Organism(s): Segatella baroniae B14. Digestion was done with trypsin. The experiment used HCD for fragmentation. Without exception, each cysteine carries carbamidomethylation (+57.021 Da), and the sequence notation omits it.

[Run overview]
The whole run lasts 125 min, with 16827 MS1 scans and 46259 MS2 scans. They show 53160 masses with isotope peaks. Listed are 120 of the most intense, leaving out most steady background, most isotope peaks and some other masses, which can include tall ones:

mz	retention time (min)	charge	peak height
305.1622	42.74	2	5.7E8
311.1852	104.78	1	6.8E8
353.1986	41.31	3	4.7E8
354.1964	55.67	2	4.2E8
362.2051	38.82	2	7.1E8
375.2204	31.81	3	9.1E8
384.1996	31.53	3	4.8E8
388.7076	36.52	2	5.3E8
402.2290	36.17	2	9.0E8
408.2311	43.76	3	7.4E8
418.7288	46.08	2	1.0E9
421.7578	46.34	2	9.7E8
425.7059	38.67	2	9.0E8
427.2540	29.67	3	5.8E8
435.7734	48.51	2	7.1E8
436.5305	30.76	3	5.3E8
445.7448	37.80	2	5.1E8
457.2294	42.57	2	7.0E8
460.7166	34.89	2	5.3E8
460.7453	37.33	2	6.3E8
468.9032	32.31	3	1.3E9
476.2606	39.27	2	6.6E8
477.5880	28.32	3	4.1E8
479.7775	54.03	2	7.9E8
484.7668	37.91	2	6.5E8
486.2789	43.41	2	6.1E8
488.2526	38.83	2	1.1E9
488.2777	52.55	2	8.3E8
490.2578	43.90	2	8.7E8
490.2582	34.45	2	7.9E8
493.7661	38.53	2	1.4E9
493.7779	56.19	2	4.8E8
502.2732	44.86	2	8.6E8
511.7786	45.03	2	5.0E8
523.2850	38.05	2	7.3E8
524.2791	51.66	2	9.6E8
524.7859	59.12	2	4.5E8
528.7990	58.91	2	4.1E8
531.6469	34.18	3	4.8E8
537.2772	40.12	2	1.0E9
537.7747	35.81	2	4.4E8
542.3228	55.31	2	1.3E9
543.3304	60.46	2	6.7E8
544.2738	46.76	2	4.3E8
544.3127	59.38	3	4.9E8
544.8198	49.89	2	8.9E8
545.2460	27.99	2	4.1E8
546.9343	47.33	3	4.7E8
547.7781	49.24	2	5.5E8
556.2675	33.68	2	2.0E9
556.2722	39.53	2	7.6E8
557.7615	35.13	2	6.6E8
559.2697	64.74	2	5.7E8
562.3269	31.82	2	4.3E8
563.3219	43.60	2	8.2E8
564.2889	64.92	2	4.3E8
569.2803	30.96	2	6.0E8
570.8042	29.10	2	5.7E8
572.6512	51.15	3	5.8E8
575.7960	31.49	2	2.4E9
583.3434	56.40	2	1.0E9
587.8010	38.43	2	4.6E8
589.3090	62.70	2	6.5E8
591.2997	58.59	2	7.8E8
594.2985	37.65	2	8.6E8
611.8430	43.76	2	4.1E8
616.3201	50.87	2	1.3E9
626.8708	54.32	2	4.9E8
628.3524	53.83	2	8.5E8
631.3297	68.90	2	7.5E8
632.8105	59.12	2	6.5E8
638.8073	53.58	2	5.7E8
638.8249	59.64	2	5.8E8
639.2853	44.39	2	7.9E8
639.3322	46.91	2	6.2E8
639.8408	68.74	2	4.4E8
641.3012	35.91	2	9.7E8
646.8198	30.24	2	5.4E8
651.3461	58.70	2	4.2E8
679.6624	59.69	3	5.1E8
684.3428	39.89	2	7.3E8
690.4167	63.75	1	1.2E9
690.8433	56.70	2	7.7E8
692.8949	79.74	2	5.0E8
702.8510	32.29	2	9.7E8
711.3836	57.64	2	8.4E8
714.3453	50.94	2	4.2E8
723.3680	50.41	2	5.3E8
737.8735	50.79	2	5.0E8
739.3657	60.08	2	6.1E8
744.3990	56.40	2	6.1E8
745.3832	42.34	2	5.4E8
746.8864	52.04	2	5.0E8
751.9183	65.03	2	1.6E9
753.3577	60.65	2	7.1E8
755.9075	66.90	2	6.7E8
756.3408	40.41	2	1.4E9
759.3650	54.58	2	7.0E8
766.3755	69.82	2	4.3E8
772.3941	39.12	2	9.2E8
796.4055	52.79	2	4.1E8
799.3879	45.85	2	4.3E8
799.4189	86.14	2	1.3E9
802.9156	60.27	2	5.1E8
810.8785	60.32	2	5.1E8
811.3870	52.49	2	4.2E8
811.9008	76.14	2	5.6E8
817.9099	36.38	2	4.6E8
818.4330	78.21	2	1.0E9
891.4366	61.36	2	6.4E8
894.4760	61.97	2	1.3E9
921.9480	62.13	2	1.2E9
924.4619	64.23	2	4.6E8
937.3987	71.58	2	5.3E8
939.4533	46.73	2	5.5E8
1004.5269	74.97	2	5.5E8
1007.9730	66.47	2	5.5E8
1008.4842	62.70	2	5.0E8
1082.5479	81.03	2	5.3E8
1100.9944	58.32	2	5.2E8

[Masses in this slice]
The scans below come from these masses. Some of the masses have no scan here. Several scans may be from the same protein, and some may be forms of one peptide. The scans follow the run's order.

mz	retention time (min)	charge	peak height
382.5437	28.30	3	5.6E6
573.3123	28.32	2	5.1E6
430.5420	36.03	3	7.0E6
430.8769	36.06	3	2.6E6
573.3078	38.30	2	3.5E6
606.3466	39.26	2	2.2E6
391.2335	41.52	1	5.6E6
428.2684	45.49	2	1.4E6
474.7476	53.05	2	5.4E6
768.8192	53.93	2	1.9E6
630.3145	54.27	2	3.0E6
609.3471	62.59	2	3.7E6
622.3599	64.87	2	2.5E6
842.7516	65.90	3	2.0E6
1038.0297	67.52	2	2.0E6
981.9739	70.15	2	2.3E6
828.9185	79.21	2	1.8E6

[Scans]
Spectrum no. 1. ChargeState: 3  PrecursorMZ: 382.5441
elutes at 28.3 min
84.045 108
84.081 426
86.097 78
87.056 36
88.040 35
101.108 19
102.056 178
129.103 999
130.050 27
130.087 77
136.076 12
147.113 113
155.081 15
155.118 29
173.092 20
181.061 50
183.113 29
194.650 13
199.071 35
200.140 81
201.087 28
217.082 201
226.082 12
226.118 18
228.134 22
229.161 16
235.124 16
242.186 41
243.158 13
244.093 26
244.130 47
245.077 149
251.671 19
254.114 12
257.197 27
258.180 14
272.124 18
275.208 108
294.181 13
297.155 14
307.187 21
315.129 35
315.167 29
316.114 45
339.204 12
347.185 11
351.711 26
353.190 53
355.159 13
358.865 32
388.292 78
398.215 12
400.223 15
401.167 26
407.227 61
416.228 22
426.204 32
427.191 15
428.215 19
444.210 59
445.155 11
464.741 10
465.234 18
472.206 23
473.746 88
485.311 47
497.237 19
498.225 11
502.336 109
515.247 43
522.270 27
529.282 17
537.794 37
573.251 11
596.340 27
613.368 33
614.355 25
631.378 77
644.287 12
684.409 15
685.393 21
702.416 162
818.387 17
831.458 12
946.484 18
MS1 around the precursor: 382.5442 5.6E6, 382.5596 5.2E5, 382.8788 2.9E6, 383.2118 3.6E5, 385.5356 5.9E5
Fragment matches:
147.113: y1 +K
702.416: y7
351.711: y7^2
831.458: y8 +E
315.167: b3 +QSV
444.210: b4 +E
129.103: y1-H2O
130.087: y1-NH3
244.130: y2-NH3
684.409: y7-H2O
685.393: y7-NH3
407.227: y8-H2O^2
199.071: b2-NH3
297.155: b3-H2O
426.204: b4-H2O
84.045: imm. E-H2O
84.081: imm. K-NH3
86.097: imm. L/I
87.056: imm. N
101.108: imm. K
102.056: imm. E
What it could be: {"QSVETVGAINK": 0.90}
From: 2-oxoglutarate oxidoreductase, beta subunit (PBR_0198, D8DV40, Segatella baroniae)

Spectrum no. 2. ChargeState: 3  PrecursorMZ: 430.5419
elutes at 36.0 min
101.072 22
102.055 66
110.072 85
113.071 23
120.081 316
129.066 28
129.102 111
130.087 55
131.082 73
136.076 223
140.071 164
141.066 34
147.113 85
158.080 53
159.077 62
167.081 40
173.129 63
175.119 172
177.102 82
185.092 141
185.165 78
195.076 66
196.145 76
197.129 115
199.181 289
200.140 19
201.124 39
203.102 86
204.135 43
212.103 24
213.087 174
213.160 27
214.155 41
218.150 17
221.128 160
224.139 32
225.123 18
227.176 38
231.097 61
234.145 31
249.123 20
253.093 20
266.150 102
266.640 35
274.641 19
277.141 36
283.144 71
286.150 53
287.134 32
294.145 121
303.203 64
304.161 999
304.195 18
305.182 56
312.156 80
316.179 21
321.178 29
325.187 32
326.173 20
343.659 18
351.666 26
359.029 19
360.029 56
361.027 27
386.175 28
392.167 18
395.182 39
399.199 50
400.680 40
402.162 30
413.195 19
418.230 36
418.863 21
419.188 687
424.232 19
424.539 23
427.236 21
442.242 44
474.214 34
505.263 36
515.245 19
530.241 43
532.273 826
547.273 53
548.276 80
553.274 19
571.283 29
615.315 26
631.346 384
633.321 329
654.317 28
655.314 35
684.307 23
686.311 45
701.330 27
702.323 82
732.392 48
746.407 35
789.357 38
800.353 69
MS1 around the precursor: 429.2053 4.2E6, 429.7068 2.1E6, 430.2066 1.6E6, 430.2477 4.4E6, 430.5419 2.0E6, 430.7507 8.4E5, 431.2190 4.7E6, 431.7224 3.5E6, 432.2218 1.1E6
Fragment matches:
147.113: y1 +K
204.135: y2 +G
305.182: y3 +T
442.242: y4 +H
571.283: y5 +E
686.311: y6 +D
343.659: y6^2
800.353: y7 +N
400.680: y7^2
474.214: y8^2 +F
129.102: y1-H2O
130.087: y1-NH3
424.232: y4-H2O
553.274: y5-H2O
277.141: y5-H2O^2
392.167: y7-NH3^2
224.139: b2-H2O
225.123: b2-NH3
325.187: b3-H2O
326.173: b3-NH3
701.330: b6-H2O
101.072: a1
214.155: a2
424.539: prec-H2O^3
102.055: imm. E
110.072: imm. H
120.081: imm. F
What it could be: {"QLTFNDEHTGK": 0.99}
From: Uncharacterized protein (PBR_2691, D8DX68, Segatella baroniae)

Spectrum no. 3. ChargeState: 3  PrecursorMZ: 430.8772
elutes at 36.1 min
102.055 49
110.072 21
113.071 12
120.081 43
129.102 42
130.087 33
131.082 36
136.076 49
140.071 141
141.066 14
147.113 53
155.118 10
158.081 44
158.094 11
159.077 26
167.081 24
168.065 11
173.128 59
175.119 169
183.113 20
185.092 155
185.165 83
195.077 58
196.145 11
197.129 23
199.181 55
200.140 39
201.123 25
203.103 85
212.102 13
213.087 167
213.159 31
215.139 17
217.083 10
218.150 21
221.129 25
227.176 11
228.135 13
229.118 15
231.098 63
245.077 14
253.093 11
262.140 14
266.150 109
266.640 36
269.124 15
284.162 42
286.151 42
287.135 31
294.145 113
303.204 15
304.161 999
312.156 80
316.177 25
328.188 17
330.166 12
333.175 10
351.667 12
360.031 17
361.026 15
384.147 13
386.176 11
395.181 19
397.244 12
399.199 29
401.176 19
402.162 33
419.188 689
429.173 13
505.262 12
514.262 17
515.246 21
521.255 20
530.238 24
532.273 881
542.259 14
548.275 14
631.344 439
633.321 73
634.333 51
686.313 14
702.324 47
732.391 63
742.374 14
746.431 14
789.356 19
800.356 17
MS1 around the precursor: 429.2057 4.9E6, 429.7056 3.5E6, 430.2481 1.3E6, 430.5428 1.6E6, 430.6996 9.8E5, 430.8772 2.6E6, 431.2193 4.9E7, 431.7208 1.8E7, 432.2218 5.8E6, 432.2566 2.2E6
Fragment matches:
147.113: y1 +K
686.313: y6
800.356: y7 +N
129.102: y1-H2O
130.087: y1-NH3
102.055: imm. E
110.072: imm. H
120.081: imm. F
What it could be: {"QLTFNDEHTGK isolated at M+1": 0.30}
From: Uncharacterized protein (PBR_2691, D8DX68, Segatella baroniae), if the peptide is right

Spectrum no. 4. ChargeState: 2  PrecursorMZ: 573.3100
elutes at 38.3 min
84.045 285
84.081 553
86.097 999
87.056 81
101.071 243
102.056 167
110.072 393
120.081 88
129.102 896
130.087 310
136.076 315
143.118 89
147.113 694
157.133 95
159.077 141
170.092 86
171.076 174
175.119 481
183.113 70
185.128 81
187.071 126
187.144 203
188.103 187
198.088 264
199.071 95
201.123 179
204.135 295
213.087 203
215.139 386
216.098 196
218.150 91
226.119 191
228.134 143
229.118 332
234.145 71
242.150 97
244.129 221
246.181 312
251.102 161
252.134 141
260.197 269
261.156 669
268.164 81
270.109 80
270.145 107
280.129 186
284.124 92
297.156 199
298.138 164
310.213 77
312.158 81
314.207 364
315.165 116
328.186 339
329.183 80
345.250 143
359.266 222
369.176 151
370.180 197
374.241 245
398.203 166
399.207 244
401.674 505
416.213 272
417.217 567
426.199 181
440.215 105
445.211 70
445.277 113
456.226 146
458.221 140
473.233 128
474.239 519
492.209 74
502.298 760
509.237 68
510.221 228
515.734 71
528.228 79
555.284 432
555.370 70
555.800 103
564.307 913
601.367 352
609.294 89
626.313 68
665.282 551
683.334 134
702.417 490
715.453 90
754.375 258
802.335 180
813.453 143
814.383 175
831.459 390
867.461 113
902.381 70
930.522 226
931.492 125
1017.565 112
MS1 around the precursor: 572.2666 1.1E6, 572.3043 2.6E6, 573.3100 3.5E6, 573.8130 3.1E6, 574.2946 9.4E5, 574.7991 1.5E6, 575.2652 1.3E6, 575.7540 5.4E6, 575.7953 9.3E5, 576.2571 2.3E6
The same neutral mass as scan 1, in a different charge state, but 10 min later. Recurring here: scan 1's b3, y1, y7 and y8.
Fragment matches:
147.113: y1 +K
261.156: y2 +N
374.241: y3 +I
445.277: y4 +A
502.298: y5 +G
601.367: y6 +V
702.417: y7 +T
831.459: y8 +E
930.522: y9 +V
1017.565: y10 +S
216.098: b2 +QS
315.165: b3 +V
129.102: y1-H2O
130.087: y1-NH3
244.129: y2-NH3
813.453: y8-H2O
198.088: b2-H2O
199.071: b2-NH3
297.156: b3-H2O
298.138: b3-NH3
426.199: b4-H2O
528.228: b5-NH3
626.313: b6-H2O
683.334: b7-H2O
754.375: b8-H2O
867.461: b9-H2O
101.071: a1
188.103: a2
564.307: prec-H2O^2
228.134: int(VGA)
242.150: int(GAI)
329.183: int(TVGA)
84.045: imm. E-H2O
84.081: imm. K-NH3
86.097: imm. L/I
87.056: imm. N
102.056: imm. E
What it could be: {"QSVETVGAINK": 0.99}
From: 2-oxoglutarate oxidoreductase, beta subunit (PBR_0198, D8DV40, Segatella baroniae)

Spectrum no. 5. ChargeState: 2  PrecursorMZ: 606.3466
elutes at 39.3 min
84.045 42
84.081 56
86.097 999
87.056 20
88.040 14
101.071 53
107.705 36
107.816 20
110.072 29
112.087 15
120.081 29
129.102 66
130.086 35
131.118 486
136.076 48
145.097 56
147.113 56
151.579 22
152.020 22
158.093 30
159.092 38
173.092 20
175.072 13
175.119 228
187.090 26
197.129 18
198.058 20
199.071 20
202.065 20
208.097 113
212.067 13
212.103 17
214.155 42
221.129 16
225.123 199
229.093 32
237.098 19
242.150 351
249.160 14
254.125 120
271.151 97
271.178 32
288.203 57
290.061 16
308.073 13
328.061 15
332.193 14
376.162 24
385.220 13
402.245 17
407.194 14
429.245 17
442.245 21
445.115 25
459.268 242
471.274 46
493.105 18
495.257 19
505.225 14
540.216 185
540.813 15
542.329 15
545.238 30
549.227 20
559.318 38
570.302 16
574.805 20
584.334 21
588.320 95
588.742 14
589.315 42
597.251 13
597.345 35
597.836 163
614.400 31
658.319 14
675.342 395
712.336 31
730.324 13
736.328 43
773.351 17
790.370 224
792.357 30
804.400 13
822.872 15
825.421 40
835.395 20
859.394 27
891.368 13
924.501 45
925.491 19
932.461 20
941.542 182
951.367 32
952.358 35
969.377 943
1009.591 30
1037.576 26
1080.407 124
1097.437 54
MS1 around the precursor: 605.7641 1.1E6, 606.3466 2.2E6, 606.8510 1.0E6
Fragment matches:
175.119: y1 +R
288.203: y2 +I
614.400: y5 +NIV
941.542: y8 +PTE
471.274: y8^2
271.151: b2 +NR
712.336: b6
825.421: b7 +I
1037.576: b9 +VI
158.093: y1-NH3
271.178: y2-NH3
540.813: y9-NH3^2
254.125: b2-NH3
87.056: a1
597.345: prec-H2O^2
597.836: prec-NH3^2
84.045: imm. E-H2O
86.097: imm. L/I
112.087: imm. R-NH3
What it could be: {"NRPTENIVIR": 0.99}
From: Exo-poly-alpha-D-galacturonosidase (PBR_0835, D8E0L0, Segatella baroniae)

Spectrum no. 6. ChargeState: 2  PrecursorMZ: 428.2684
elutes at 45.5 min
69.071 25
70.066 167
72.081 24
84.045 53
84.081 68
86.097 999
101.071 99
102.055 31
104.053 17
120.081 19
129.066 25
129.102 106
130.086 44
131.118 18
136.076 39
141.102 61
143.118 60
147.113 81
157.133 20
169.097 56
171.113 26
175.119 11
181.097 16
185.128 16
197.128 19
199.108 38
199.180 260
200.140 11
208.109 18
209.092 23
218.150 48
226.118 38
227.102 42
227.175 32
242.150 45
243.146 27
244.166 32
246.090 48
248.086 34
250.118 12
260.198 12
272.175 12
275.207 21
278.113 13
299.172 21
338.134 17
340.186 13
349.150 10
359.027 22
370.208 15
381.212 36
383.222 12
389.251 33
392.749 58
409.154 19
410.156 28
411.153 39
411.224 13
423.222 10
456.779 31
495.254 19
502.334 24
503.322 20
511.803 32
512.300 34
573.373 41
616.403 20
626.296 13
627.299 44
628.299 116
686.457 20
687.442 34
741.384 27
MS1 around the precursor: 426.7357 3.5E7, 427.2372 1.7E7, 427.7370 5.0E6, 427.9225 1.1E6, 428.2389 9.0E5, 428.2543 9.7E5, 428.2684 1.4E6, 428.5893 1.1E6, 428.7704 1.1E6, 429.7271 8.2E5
Fragment matches:
147.113: y1 +K
260.198: y2 +I
503.322: y5 +ATA
616.403: y6 +L
687.442: y7 +A
392.749: y8^2 +P
169.097: b2 +AP
129.102: y1-H2O
130.086: y1-NH3
141.102: a2
157.133: int(AL-CO)
185.128: int(AL)
70.066: imm. P
84.081: imm. K-NH3
86.097: imm. L/I
What it could be: {"APALATAIK": 0.99}
From: 2-oxoglutarate oxidoreductase, beta subunit (PBR_0198, D8DV40, Segatella baroniae)
Likely also present: AGIQPEIAINKK (3+, m/z 427.92): b2 129.066, b3 242.150, y2 275.207, b4 370.208, y3 389.251, y4 502.334, y5 573.373, y6 686.457

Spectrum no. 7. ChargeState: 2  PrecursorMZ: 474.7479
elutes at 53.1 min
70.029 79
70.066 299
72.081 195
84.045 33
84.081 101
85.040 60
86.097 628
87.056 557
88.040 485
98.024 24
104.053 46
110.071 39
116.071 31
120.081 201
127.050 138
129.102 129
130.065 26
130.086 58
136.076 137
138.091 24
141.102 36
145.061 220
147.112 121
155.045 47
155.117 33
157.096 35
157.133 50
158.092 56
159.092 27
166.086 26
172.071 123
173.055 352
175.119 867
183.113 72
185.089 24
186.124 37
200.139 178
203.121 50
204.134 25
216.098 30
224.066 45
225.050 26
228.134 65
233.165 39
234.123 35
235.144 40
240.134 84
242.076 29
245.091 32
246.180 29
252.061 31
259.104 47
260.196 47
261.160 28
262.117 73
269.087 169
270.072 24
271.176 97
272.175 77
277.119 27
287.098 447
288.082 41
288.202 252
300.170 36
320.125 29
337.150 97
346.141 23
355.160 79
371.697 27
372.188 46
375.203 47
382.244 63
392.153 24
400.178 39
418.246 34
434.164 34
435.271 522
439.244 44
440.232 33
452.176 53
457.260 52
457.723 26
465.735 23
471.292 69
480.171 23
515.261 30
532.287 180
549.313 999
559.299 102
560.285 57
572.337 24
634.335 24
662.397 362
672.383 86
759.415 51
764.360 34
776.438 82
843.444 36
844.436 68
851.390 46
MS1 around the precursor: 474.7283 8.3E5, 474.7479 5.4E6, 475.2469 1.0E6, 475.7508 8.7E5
Fragment matches:
175.119: y1 +R
288.202: y2 +I
435.271: y3 +F
549.313: y4 +N
662.397: y5 +I
776.438: y6 +N
173.055: b2 +DG
287.098: b3 +N
400.178: b4 +I
158.092: y1-NH3
271.176: y2-NH3
418.246: y3-NH3
532.287: y4-NH3
759.415: y6-NH3
155.045: b2-H2O
269.087: b3-H2O
270.072: b3-NH3
88.040: a1
145.061: a2
259.104: a3
372.188: a4
172.071: int(GN)
200.139: int(NI-CO)
228.134: int(NI)
233.165: int(FI-CO)
234.123: int(NF-CO)
261.160: int(FI)
262.117: int(NF)
375.203: int(INF)
86.097: imm. L/I
87.056: imm. N
120.081: imm. F
What it could be: {"DGNINFIR": 0.99}
From: Uncharacterized protein (PBR_2691, D8DX68, Segatella baroniae)

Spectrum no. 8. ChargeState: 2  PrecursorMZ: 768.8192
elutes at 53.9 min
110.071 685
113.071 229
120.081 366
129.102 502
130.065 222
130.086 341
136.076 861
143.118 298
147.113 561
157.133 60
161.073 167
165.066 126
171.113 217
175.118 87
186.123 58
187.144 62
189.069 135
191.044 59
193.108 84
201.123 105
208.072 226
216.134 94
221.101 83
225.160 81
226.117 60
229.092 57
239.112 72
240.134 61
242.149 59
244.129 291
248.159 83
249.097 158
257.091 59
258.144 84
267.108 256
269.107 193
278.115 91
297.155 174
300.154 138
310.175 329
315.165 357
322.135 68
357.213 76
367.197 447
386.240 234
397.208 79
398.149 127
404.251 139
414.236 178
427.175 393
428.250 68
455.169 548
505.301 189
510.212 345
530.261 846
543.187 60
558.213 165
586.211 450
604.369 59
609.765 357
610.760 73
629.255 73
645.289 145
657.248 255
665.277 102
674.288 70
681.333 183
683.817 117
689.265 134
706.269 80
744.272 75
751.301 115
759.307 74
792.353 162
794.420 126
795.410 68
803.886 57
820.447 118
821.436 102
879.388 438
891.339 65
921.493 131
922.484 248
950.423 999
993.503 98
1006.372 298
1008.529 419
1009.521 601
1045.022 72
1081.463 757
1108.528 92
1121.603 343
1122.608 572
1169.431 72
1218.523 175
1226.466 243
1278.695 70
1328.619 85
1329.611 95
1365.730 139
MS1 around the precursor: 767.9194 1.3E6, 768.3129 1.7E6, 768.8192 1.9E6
Fragment matches:
147.113: y1 +K
310.175: y2 +Y
367.197: y3 +G
530.261: y4 +Y
645.289: y5 +D
792.353: y6 +F
879.388: y7 +S
950.423: y8 +A
1081.463: y9 +M
1218.523: y10 +H
609.765: y10^2
674.288: y11^2 +E
189.069: b2 +GM
455.169: b4 +EH
586.211: b5 +M
657.248: b6 +A
744.272: b7 +S
891.339: b8 +F
1006.372: b9 +D
1169.431: b10 +Y
1226.466: b11 +G
129.102: y1-H2O
130.086: y1-NH3
665.277: y11-H2O^2
161.073: a2
427.175: a4
558.213: a5
629.255: a6
759.307: prec-H2O^2
239.112: int(EH-CO)
249.097: int(EH-H2O)
267.108: int(EH)
269.107: int(HM)
398.149: int(MEH)
110.071: imm. H
120.081: imm. F
136.076: imm. Y
What it could be: {"GMEHMASFDYGYK isolated at M+1": 0.99}
From: Uncharacterized protein (PBR_2691, D8DX68, Segatella baroniae)

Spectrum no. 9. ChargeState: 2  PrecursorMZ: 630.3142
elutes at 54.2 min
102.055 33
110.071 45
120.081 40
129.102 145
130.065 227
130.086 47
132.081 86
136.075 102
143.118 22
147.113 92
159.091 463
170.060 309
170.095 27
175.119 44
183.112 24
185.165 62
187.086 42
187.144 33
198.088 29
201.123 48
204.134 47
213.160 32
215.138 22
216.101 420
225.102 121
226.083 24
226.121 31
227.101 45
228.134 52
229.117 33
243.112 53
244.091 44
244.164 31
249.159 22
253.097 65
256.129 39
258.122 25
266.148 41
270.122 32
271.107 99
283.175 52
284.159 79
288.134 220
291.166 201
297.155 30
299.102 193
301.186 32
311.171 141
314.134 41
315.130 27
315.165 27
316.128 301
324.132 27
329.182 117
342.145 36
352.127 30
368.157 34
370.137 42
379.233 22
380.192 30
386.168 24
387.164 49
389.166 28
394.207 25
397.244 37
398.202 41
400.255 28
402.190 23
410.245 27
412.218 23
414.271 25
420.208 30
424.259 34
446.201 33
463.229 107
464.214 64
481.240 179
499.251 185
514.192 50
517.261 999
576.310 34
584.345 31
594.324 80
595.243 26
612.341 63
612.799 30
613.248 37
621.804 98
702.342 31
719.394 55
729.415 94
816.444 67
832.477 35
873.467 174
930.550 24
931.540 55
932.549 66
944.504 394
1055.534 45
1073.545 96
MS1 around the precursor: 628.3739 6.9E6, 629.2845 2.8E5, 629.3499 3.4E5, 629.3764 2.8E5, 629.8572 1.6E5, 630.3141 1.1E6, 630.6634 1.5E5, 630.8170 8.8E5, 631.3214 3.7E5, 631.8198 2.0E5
Fragment matches:
147.113: y1 +K
204.134: y2 +G
291.166: y3 +S
420.208: y4 +E
517.261: y5 +P
729.415: y7 +VL
816.444: y8 +S
873.467: y9 +G
944.504: y10 +A
1073.545: y11 +E
316.128: b2 +WE
387.164: b3 +A
129.102: y1-H2O
130.086: y1-NH3
499.251: y5-H2O
1055.534: y11-H2O
288.134: a2
621.804: prec-NH3^2
185.165: int(VL-CO)
213.160: int(VL)
227.101: int(PE)
314.134: int(PES)
315.165: int(AGSV)
397.244: int(SVLP)
102.055: imm. E
159.091: imm. W
What it could be: {"WEAGSVLPESGK": 0.99}
From: Uncharacterized protein (PBR_2691, D8DX68, Segatella baroniae)

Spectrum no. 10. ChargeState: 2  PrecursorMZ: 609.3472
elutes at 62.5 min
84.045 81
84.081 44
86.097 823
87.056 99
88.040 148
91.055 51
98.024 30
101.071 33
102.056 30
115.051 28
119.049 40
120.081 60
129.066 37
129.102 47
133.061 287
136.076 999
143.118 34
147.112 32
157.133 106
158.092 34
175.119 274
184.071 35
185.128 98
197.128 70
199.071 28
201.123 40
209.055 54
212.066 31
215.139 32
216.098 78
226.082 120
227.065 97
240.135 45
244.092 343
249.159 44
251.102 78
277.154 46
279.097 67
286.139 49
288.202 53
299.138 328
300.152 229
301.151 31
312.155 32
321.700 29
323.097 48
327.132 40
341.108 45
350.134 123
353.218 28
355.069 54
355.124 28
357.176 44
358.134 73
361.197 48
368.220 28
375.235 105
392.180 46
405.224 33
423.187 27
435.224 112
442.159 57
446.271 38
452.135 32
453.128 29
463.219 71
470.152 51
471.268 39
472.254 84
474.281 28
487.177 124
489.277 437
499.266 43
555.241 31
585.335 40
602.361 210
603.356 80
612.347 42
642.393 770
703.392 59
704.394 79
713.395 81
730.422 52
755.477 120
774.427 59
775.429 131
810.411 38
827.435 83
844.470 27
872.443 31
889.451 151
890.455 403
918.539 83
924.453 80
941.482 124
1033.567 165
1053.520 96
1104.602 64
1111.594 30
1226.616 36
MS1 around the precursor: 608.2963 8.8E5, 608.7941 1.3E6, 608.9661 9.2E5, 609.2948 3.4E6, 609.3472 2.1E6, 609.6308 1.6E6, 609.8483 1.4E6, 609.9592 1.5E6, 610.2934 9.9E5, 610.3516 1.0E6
Fragment matches:
175.119: y1 +R
446.271: y4 +VAT
642.393: y6 +PV
321.700: y6^2
755.477: y7 +L
918.539: y8 +Y
1033.567: y9 +D
1104.602: y10 +A
185.128: b2 +IA
300.152: b3 +D
463.219: b4 +Y
158.092: y1-NH3
157.133: a2
435.224: a4
350.134: int(ADY)
392.180: int(DYL)
86.097: imm. L/I
88.040: imm. D
136.076: imm. Y
What it could be: {"IADYLPVVATR": 0.98}
From: Exo-poly-alpha-D-galacturonosidase (PBR_0835, D8E0L0, Segatella baroniae)
Likely also present: YYDATQLWR (2+, m/z 608.29): b2 327.132, y2 361.197, b3 442.159, y3 474.281, y5 703.392, y6 774.427, y7 889.451

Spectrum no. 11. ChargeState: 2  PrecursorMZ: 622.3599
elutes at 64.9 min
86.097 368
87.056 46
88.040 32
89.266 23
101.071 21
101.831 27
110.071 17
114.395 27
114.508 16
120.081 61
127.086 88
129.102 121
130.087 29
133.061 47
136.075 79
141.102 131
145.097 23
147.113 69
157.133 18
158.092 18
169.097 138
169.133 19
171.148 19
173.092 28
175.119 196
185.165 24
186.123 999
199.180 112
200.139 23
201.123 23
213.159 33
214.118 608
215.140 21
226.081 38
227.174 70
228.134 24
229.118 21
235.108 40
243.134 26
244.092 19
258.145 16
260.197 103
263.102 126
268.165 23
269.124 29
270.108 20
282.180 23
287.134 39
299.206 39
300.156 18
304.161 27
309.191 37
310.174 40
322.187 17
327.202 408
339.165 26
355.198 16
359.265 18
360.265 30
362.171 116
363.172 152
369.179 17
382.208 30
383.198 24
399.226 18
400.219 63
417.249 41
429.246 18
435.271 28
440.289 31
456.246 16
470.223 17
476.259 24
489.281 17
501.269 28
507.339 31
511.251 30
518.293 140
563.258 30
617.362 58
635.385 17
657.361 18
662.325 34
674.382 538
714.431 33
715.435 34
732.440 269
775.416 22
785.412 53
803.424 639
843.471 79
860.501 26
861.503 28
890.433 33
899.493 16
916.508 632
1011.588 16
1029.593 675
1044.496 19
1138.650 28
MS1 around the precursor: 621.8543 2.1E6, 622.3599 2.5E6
Fragment matches:
175.119: y1 +R
304.161: y2 +E
417.249: y3 +L
518.293: y4 +T
617.362: y5 +V
674.382: y6 +G
803.424: y7 +E
916.508: y8 +L
1029.593: y9 +L
214.118: b2 +NV
327.202: b3 +L
440.289: b4 +L
158.092: y1-NH3
287.134: y2-NH3
400.219: y3-NH3
501.269: y4-NH3
657.361: y6-NH3
785.412: y7-H2O
1011.588: y9-H2O
309.191: b3-H2O
310.174: b3-NH3
87.056: a1
186.123: a2
299.206: a3
185.165: int(VL-CO)
199.180: int(LL-CO)
201.123: int(VT)
213.159: int(VL)
215.140: int(TL)
227.174: int(LL)
243.134: int(LE)
258.145: int(GVT)
300.156: int(LEG)
399.226: int(LEGV)
86.097: imm. L/I
What it could be: {"NVLLEGVTLER isolated at M+1": 0.99}
From: Exo-poly-alpha-D-galacturonosidase (PBR_0835, D8E0L0, Segatella baroniae)

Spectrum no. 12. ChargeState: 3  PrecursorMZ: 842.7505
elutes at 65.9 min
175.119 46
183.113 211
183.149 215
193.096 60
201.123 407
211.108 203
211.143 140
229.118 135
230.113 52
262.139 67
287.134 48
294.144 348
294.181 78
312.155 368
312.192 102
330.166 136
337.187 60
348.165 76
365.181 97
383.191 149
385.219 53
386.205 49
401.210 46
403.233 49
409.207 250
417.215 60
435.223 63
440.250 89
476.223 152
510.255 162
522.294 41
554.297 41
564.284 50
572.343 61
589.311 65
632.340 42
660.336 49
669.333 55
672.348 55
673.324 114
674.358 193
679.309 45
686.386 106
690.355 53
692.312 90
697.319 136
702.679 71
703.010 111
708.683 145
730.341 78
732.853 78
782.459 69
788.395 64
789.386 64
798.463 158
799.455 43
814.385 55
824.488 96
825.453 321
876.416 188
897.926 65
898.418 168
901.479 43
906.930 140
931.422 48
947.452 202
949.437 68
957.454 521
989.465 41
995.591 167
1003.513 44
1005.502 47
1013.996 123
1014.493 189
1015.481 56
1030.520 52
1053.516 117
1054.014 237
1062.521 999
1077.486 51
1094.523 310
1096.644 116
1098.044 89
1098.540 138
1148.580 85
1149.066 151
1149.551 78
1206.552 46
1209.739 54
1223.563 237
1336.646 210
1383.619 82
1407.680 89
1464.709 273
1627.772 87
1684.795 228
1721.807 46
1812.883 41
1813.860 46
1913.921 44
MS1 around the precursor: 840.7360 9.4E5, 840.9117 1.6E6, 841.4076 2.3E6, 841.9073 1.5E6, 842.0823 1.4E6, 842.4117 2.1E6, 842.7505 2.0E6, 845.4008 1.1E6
Fragment matches:
403.233: y3 +QQK
674.358: y5 +RD
789.386: y6 +D
876.416: y7 +S
947.452: y8 +A
1094.523: y9 +F
1223.563: y10 +E
1336.646: y11 +L
1407.680: y12 +A
1464.709: y13 +G
732.853: y13^2
1627.772: y14 +Y
814.385: y14^2
1684.795: y15 +G
906.930: y16^2 +Q
1913.921: y17 +T
957.454: y17^2
1013.996: y18^2 +L
1062.521: y19^2 +P
1098.044: y20^2 +A
229.118: b2 +EV
330.166: b3 +T
385.219: y3-H2O
386.205: y3-NH3
1077.486: y9-NH3
1206.552: y10-NH3
897.926: y16-H2O^2
898.418: y16-NH3^2
1053.516: y19-H2O^2
1054.014: y19-NH3^2
211.108: b2-H2O
312.155: b3-H2O
383.191: b4-H2O
201.123: a2
183.149: int(PL-CO)
211.143: int(PL)
230.113: int(TQ)
287.134: int(TQG)
294.181: int(PLT-H2O)
312.192: int(PLT)
440.250: int(PLTQ)
660.336: int(PLTQGY)
1014.493: y18^2 13C
1098.540: y20^2 13C
What it could be: {"EVTAPLTQGYGALEFASDRDQQK isolated at M+2": 0.99}
From: Uncharacterized protein (PBR_2691, D8DX68, Segatella baroniae)

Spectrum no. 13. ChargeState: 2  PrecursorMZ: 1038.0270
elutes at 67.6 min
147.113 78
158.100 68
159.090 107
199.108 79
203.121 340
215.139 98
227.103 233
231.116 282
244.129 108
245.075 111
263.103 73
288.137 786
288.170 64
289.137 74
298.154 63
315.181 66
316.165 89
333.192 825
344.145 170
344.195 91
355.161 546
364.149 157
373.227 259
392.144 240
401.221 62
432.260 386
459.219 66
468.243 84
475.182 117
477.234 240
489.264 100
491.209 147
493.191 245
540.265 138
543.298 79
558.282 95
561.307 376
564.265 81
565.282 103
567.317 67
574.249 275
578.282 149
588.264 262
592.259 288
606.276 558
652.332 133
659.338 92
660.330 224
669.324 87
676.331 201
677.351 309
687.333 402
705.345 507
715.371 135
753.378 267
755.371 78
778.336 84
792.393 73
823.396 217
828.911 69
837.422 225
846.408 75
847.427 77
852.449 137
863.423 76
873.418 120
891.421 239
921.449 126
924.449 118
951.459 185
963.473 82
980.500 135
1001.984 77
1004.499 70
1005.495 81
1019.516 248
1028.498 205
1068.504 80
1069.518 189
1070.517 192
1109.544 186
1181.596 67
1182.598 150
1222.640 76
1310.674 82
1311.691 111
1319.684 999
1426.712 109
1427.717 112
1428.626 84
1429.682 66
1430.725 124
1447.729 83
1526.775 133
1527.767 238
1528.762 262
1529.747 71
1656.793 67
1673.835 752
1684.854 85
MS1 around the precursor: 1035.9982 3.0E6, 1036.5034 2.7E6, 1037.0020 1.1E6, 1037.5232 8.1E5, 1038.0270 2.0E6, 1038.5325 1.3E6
Fragment matches:
147.113: y1 +K
489.264: y4 +ENV
652.332: y5 +Y
753.378: y6 +T
852.449: y7 +V
980.500: y8 +Q
1109.544: y9 +E
1222.640: y10 +I
1319.684: y11 +P
1447.729: y12 +Q
1673.835: y14 +PE
837.422: y14^2
231.116: b2 +MV
288.137: b3 +G
401.221: b4 +L
755.371: b7 +PEQ
963.473: y8-NH3
1430.725: y12-NH3
715.371: y12-H2O^2
1656.793: y14-NH3
828.911: y14-NH3^2
203.121: a2
373.227: a4
355.161: int(PEQ)
468.243: int(LPEQ)
567.317: int(PIEQV)
What it could be: {"MVGLPEQPIEQVTYENVK isolated at M+1": 0.99}
From: Exo-poly-alpha-D-galacturonosidase (PBR_0835, D8E0L0, Segatella baroniae)

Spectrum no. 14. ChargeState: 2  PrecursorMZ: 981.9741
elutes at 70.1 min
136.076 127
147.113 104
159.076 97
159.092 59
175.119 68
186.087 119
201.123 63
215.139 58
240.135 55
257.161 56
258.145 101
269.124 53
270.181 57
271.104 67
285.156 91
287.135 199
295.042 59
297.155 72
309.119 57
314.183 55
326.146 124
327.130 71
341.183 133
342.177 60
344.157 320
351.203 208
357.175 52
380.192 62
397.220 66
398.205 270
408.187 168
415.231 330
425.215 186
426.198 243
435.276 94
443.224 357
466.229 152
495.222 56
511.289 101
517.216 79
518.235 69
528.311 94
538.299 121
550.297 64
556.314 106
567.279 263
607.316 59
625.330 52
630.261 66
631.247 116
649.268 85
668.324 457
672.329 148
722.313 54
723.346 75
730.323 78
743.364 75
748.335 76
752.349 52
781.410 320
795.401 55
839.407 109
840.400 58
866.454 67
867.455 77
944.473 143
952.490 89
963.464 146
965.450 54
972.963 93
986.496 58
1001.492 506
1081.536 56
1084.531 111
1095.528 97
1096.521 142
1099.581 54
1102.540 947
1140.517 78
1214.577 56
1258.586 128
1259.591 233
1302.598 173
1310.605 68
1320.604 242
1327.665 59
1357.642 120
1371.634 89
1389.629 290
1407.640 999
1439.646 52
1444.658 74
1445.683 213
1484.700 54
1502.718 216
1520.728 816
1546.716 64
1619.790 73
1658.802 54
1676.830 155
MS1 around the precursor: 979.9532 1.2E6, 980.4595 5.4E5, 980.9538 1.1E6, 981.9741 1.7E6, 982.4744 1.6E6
Fragment matches: none
What it could be: no peptide assigned

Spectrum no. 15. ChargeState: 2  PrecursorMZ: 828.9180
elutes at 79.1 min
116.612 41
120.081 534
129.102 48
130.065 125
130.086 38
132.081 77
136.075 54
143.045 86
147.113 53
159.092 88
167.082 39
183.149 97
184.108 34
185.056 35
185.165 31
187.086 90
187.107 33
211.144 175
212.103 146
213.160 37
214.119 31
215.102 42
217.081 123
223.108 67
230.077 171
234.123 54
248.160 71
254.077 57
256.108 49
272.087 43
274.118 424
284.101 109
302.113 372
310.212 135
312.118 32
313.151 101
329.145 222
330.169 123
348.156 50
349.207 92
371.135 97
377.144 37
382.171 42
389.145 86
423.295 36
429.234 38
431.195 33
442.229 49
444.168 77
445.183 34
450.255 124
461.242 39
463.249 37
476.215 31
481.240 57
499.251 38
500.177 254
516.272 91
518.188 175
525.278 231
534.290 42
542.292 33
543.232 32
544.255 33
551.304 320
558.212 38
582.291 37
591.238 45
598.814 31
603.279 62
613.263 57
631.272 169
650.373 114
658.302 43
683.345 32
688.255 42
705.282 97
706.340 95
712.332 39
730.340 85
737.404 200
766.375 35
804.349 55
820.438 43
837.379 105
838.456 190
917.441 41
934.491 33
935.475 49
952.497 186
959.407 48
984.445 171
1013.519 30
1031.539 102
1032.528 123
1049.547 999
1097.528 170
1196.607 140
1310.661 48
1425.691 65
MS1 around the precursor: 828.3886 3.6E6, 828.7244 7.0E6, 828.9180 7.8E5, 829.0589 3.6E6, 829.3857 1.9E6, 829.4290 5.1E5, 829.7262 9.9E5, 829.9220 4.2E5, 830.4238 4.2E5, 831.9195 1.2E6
Fragment matches:
147.113: y1 +K
463.249: y5
534.290: y6 +A
706.340: y8 +GD
837.379: y9 +M
984.445: y10 +F
1097.528: y11 +L
1196.607: y12 +V
598.814: y12^2
348.156: b3 +SYP
461.242: b4 +L
129.102: y1-H2O
130.086: y1-NH3
187.107: y2-NH3
516.272: y6-H2O
542.292: b5-H2O
223.108: a2
120.081: imm. F
136.075: imm. Y
What it could be: {"SYPLVLFMGDASTAGK": 0.99}
From: Uncharacterized protein (PBR_2691, D8DX68, Segatella baroniae)
Likely also present: DWSEIVNDVDNFPNTSVTTTTK (3+, m/z 828.39): y2 248.160, b2 302.113, y3 349.207, b3 389.145, y4 450.255, b4 518.188, y5 551.304, b5 631.272, y6 650.373, b6 730.340, y7 737.404, y8 838.456, y9 952.497, b8 959.407, y10 1049.547, y12 1310.661, y13 1425.691

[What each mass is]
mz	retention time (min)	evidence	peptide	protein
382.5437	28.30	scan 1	QSVETVGAINK	2-oxoglutarate oxidoreductase, beta subunit (D8DV40)
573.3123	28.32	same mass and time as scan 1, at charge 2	QSVETVGAINK	2-oxoglutarate oxidoreductase, beta subunit (D8DV40)
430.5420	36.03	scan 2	QLTFNDEHTGK	Uncharacterized protein (D8DX68)
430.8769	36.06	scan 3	QLTFNDEHTGK isolated at M+1 (only a guess)	Uncharacterized protein (D8DX68), if the peptide is right
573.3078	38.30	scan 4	QSVETVGAINK	2-oxoglutarate oxidoreductase, beta subunit (D8DV40)
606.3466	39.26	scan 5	NRPTENIVIR	Exo-poly-alpha-D-galacturonosidase (D8E0L0)
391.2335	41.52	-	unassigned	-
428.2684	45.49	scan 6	APALATAIK	2-oxoglutarate oxidoreductase, beta subunit (D8DV40)
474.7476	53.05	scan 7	DGNINFIR	Uncharacterized protein (D8DX68)
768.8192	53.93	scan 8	GMEHMASFDYGYK isolated at M+1	Uncharacterized protein (D8DX68)
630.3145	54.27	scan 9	WEAGSVLPESGK	Uncharacterized protein (D8DX68)
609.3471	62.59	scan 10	IADYLPVVATR	Exo-poly-alpha-D-galacturonosidase (D8E0L0)
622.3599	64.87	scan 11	NVLLEGVTLER isolated at M+1	Exo-poly-alpha-D-galacturonosidase (D8E0L0)
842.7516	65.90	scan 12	EVTAPLTQGYGALEFASDRDQQK isolated at M+2	Uncharacterized protein (D8DX68)
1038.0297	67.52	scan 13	MVGLPEQPIEQVTYENVK isolated at M+1	Exo-poly-alpha-D-galacturonosidase (D8E0L0)
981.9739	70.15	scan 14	unassigned	-
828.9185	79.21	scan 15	SYPLVLFMGDASTAGK	Uncharacterized protein (D8DX68)

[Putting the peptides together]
- Scans 1, 4 and 6: 2 peptides of 2-oxoglutarate oxidoreductase, beta subunit (PBR_0198, D8DV40, Segatella baroniae). These scans cover residues 57-65 and 161-171 of its 233 residues.
- Scans 2, 7, 8, 9, 12 and 15: 6 peptides of Uncharacterized protein (PBR_2691, D8DX68, Segatella baroniae). These scans cover residues 59-69, 86-124 and 270-302 of its 315 residues. Scan 3 may belong here too.
- Scans 5, 10, 11 and 13: 4 peptides of Exo-poly-alpha-D-galacturonosidase (PBR_0835, D8E0L0, Segatella baroniae). These scans cover residues 116-126, 215-225, 293-302 and 419-436 of its 453 residues.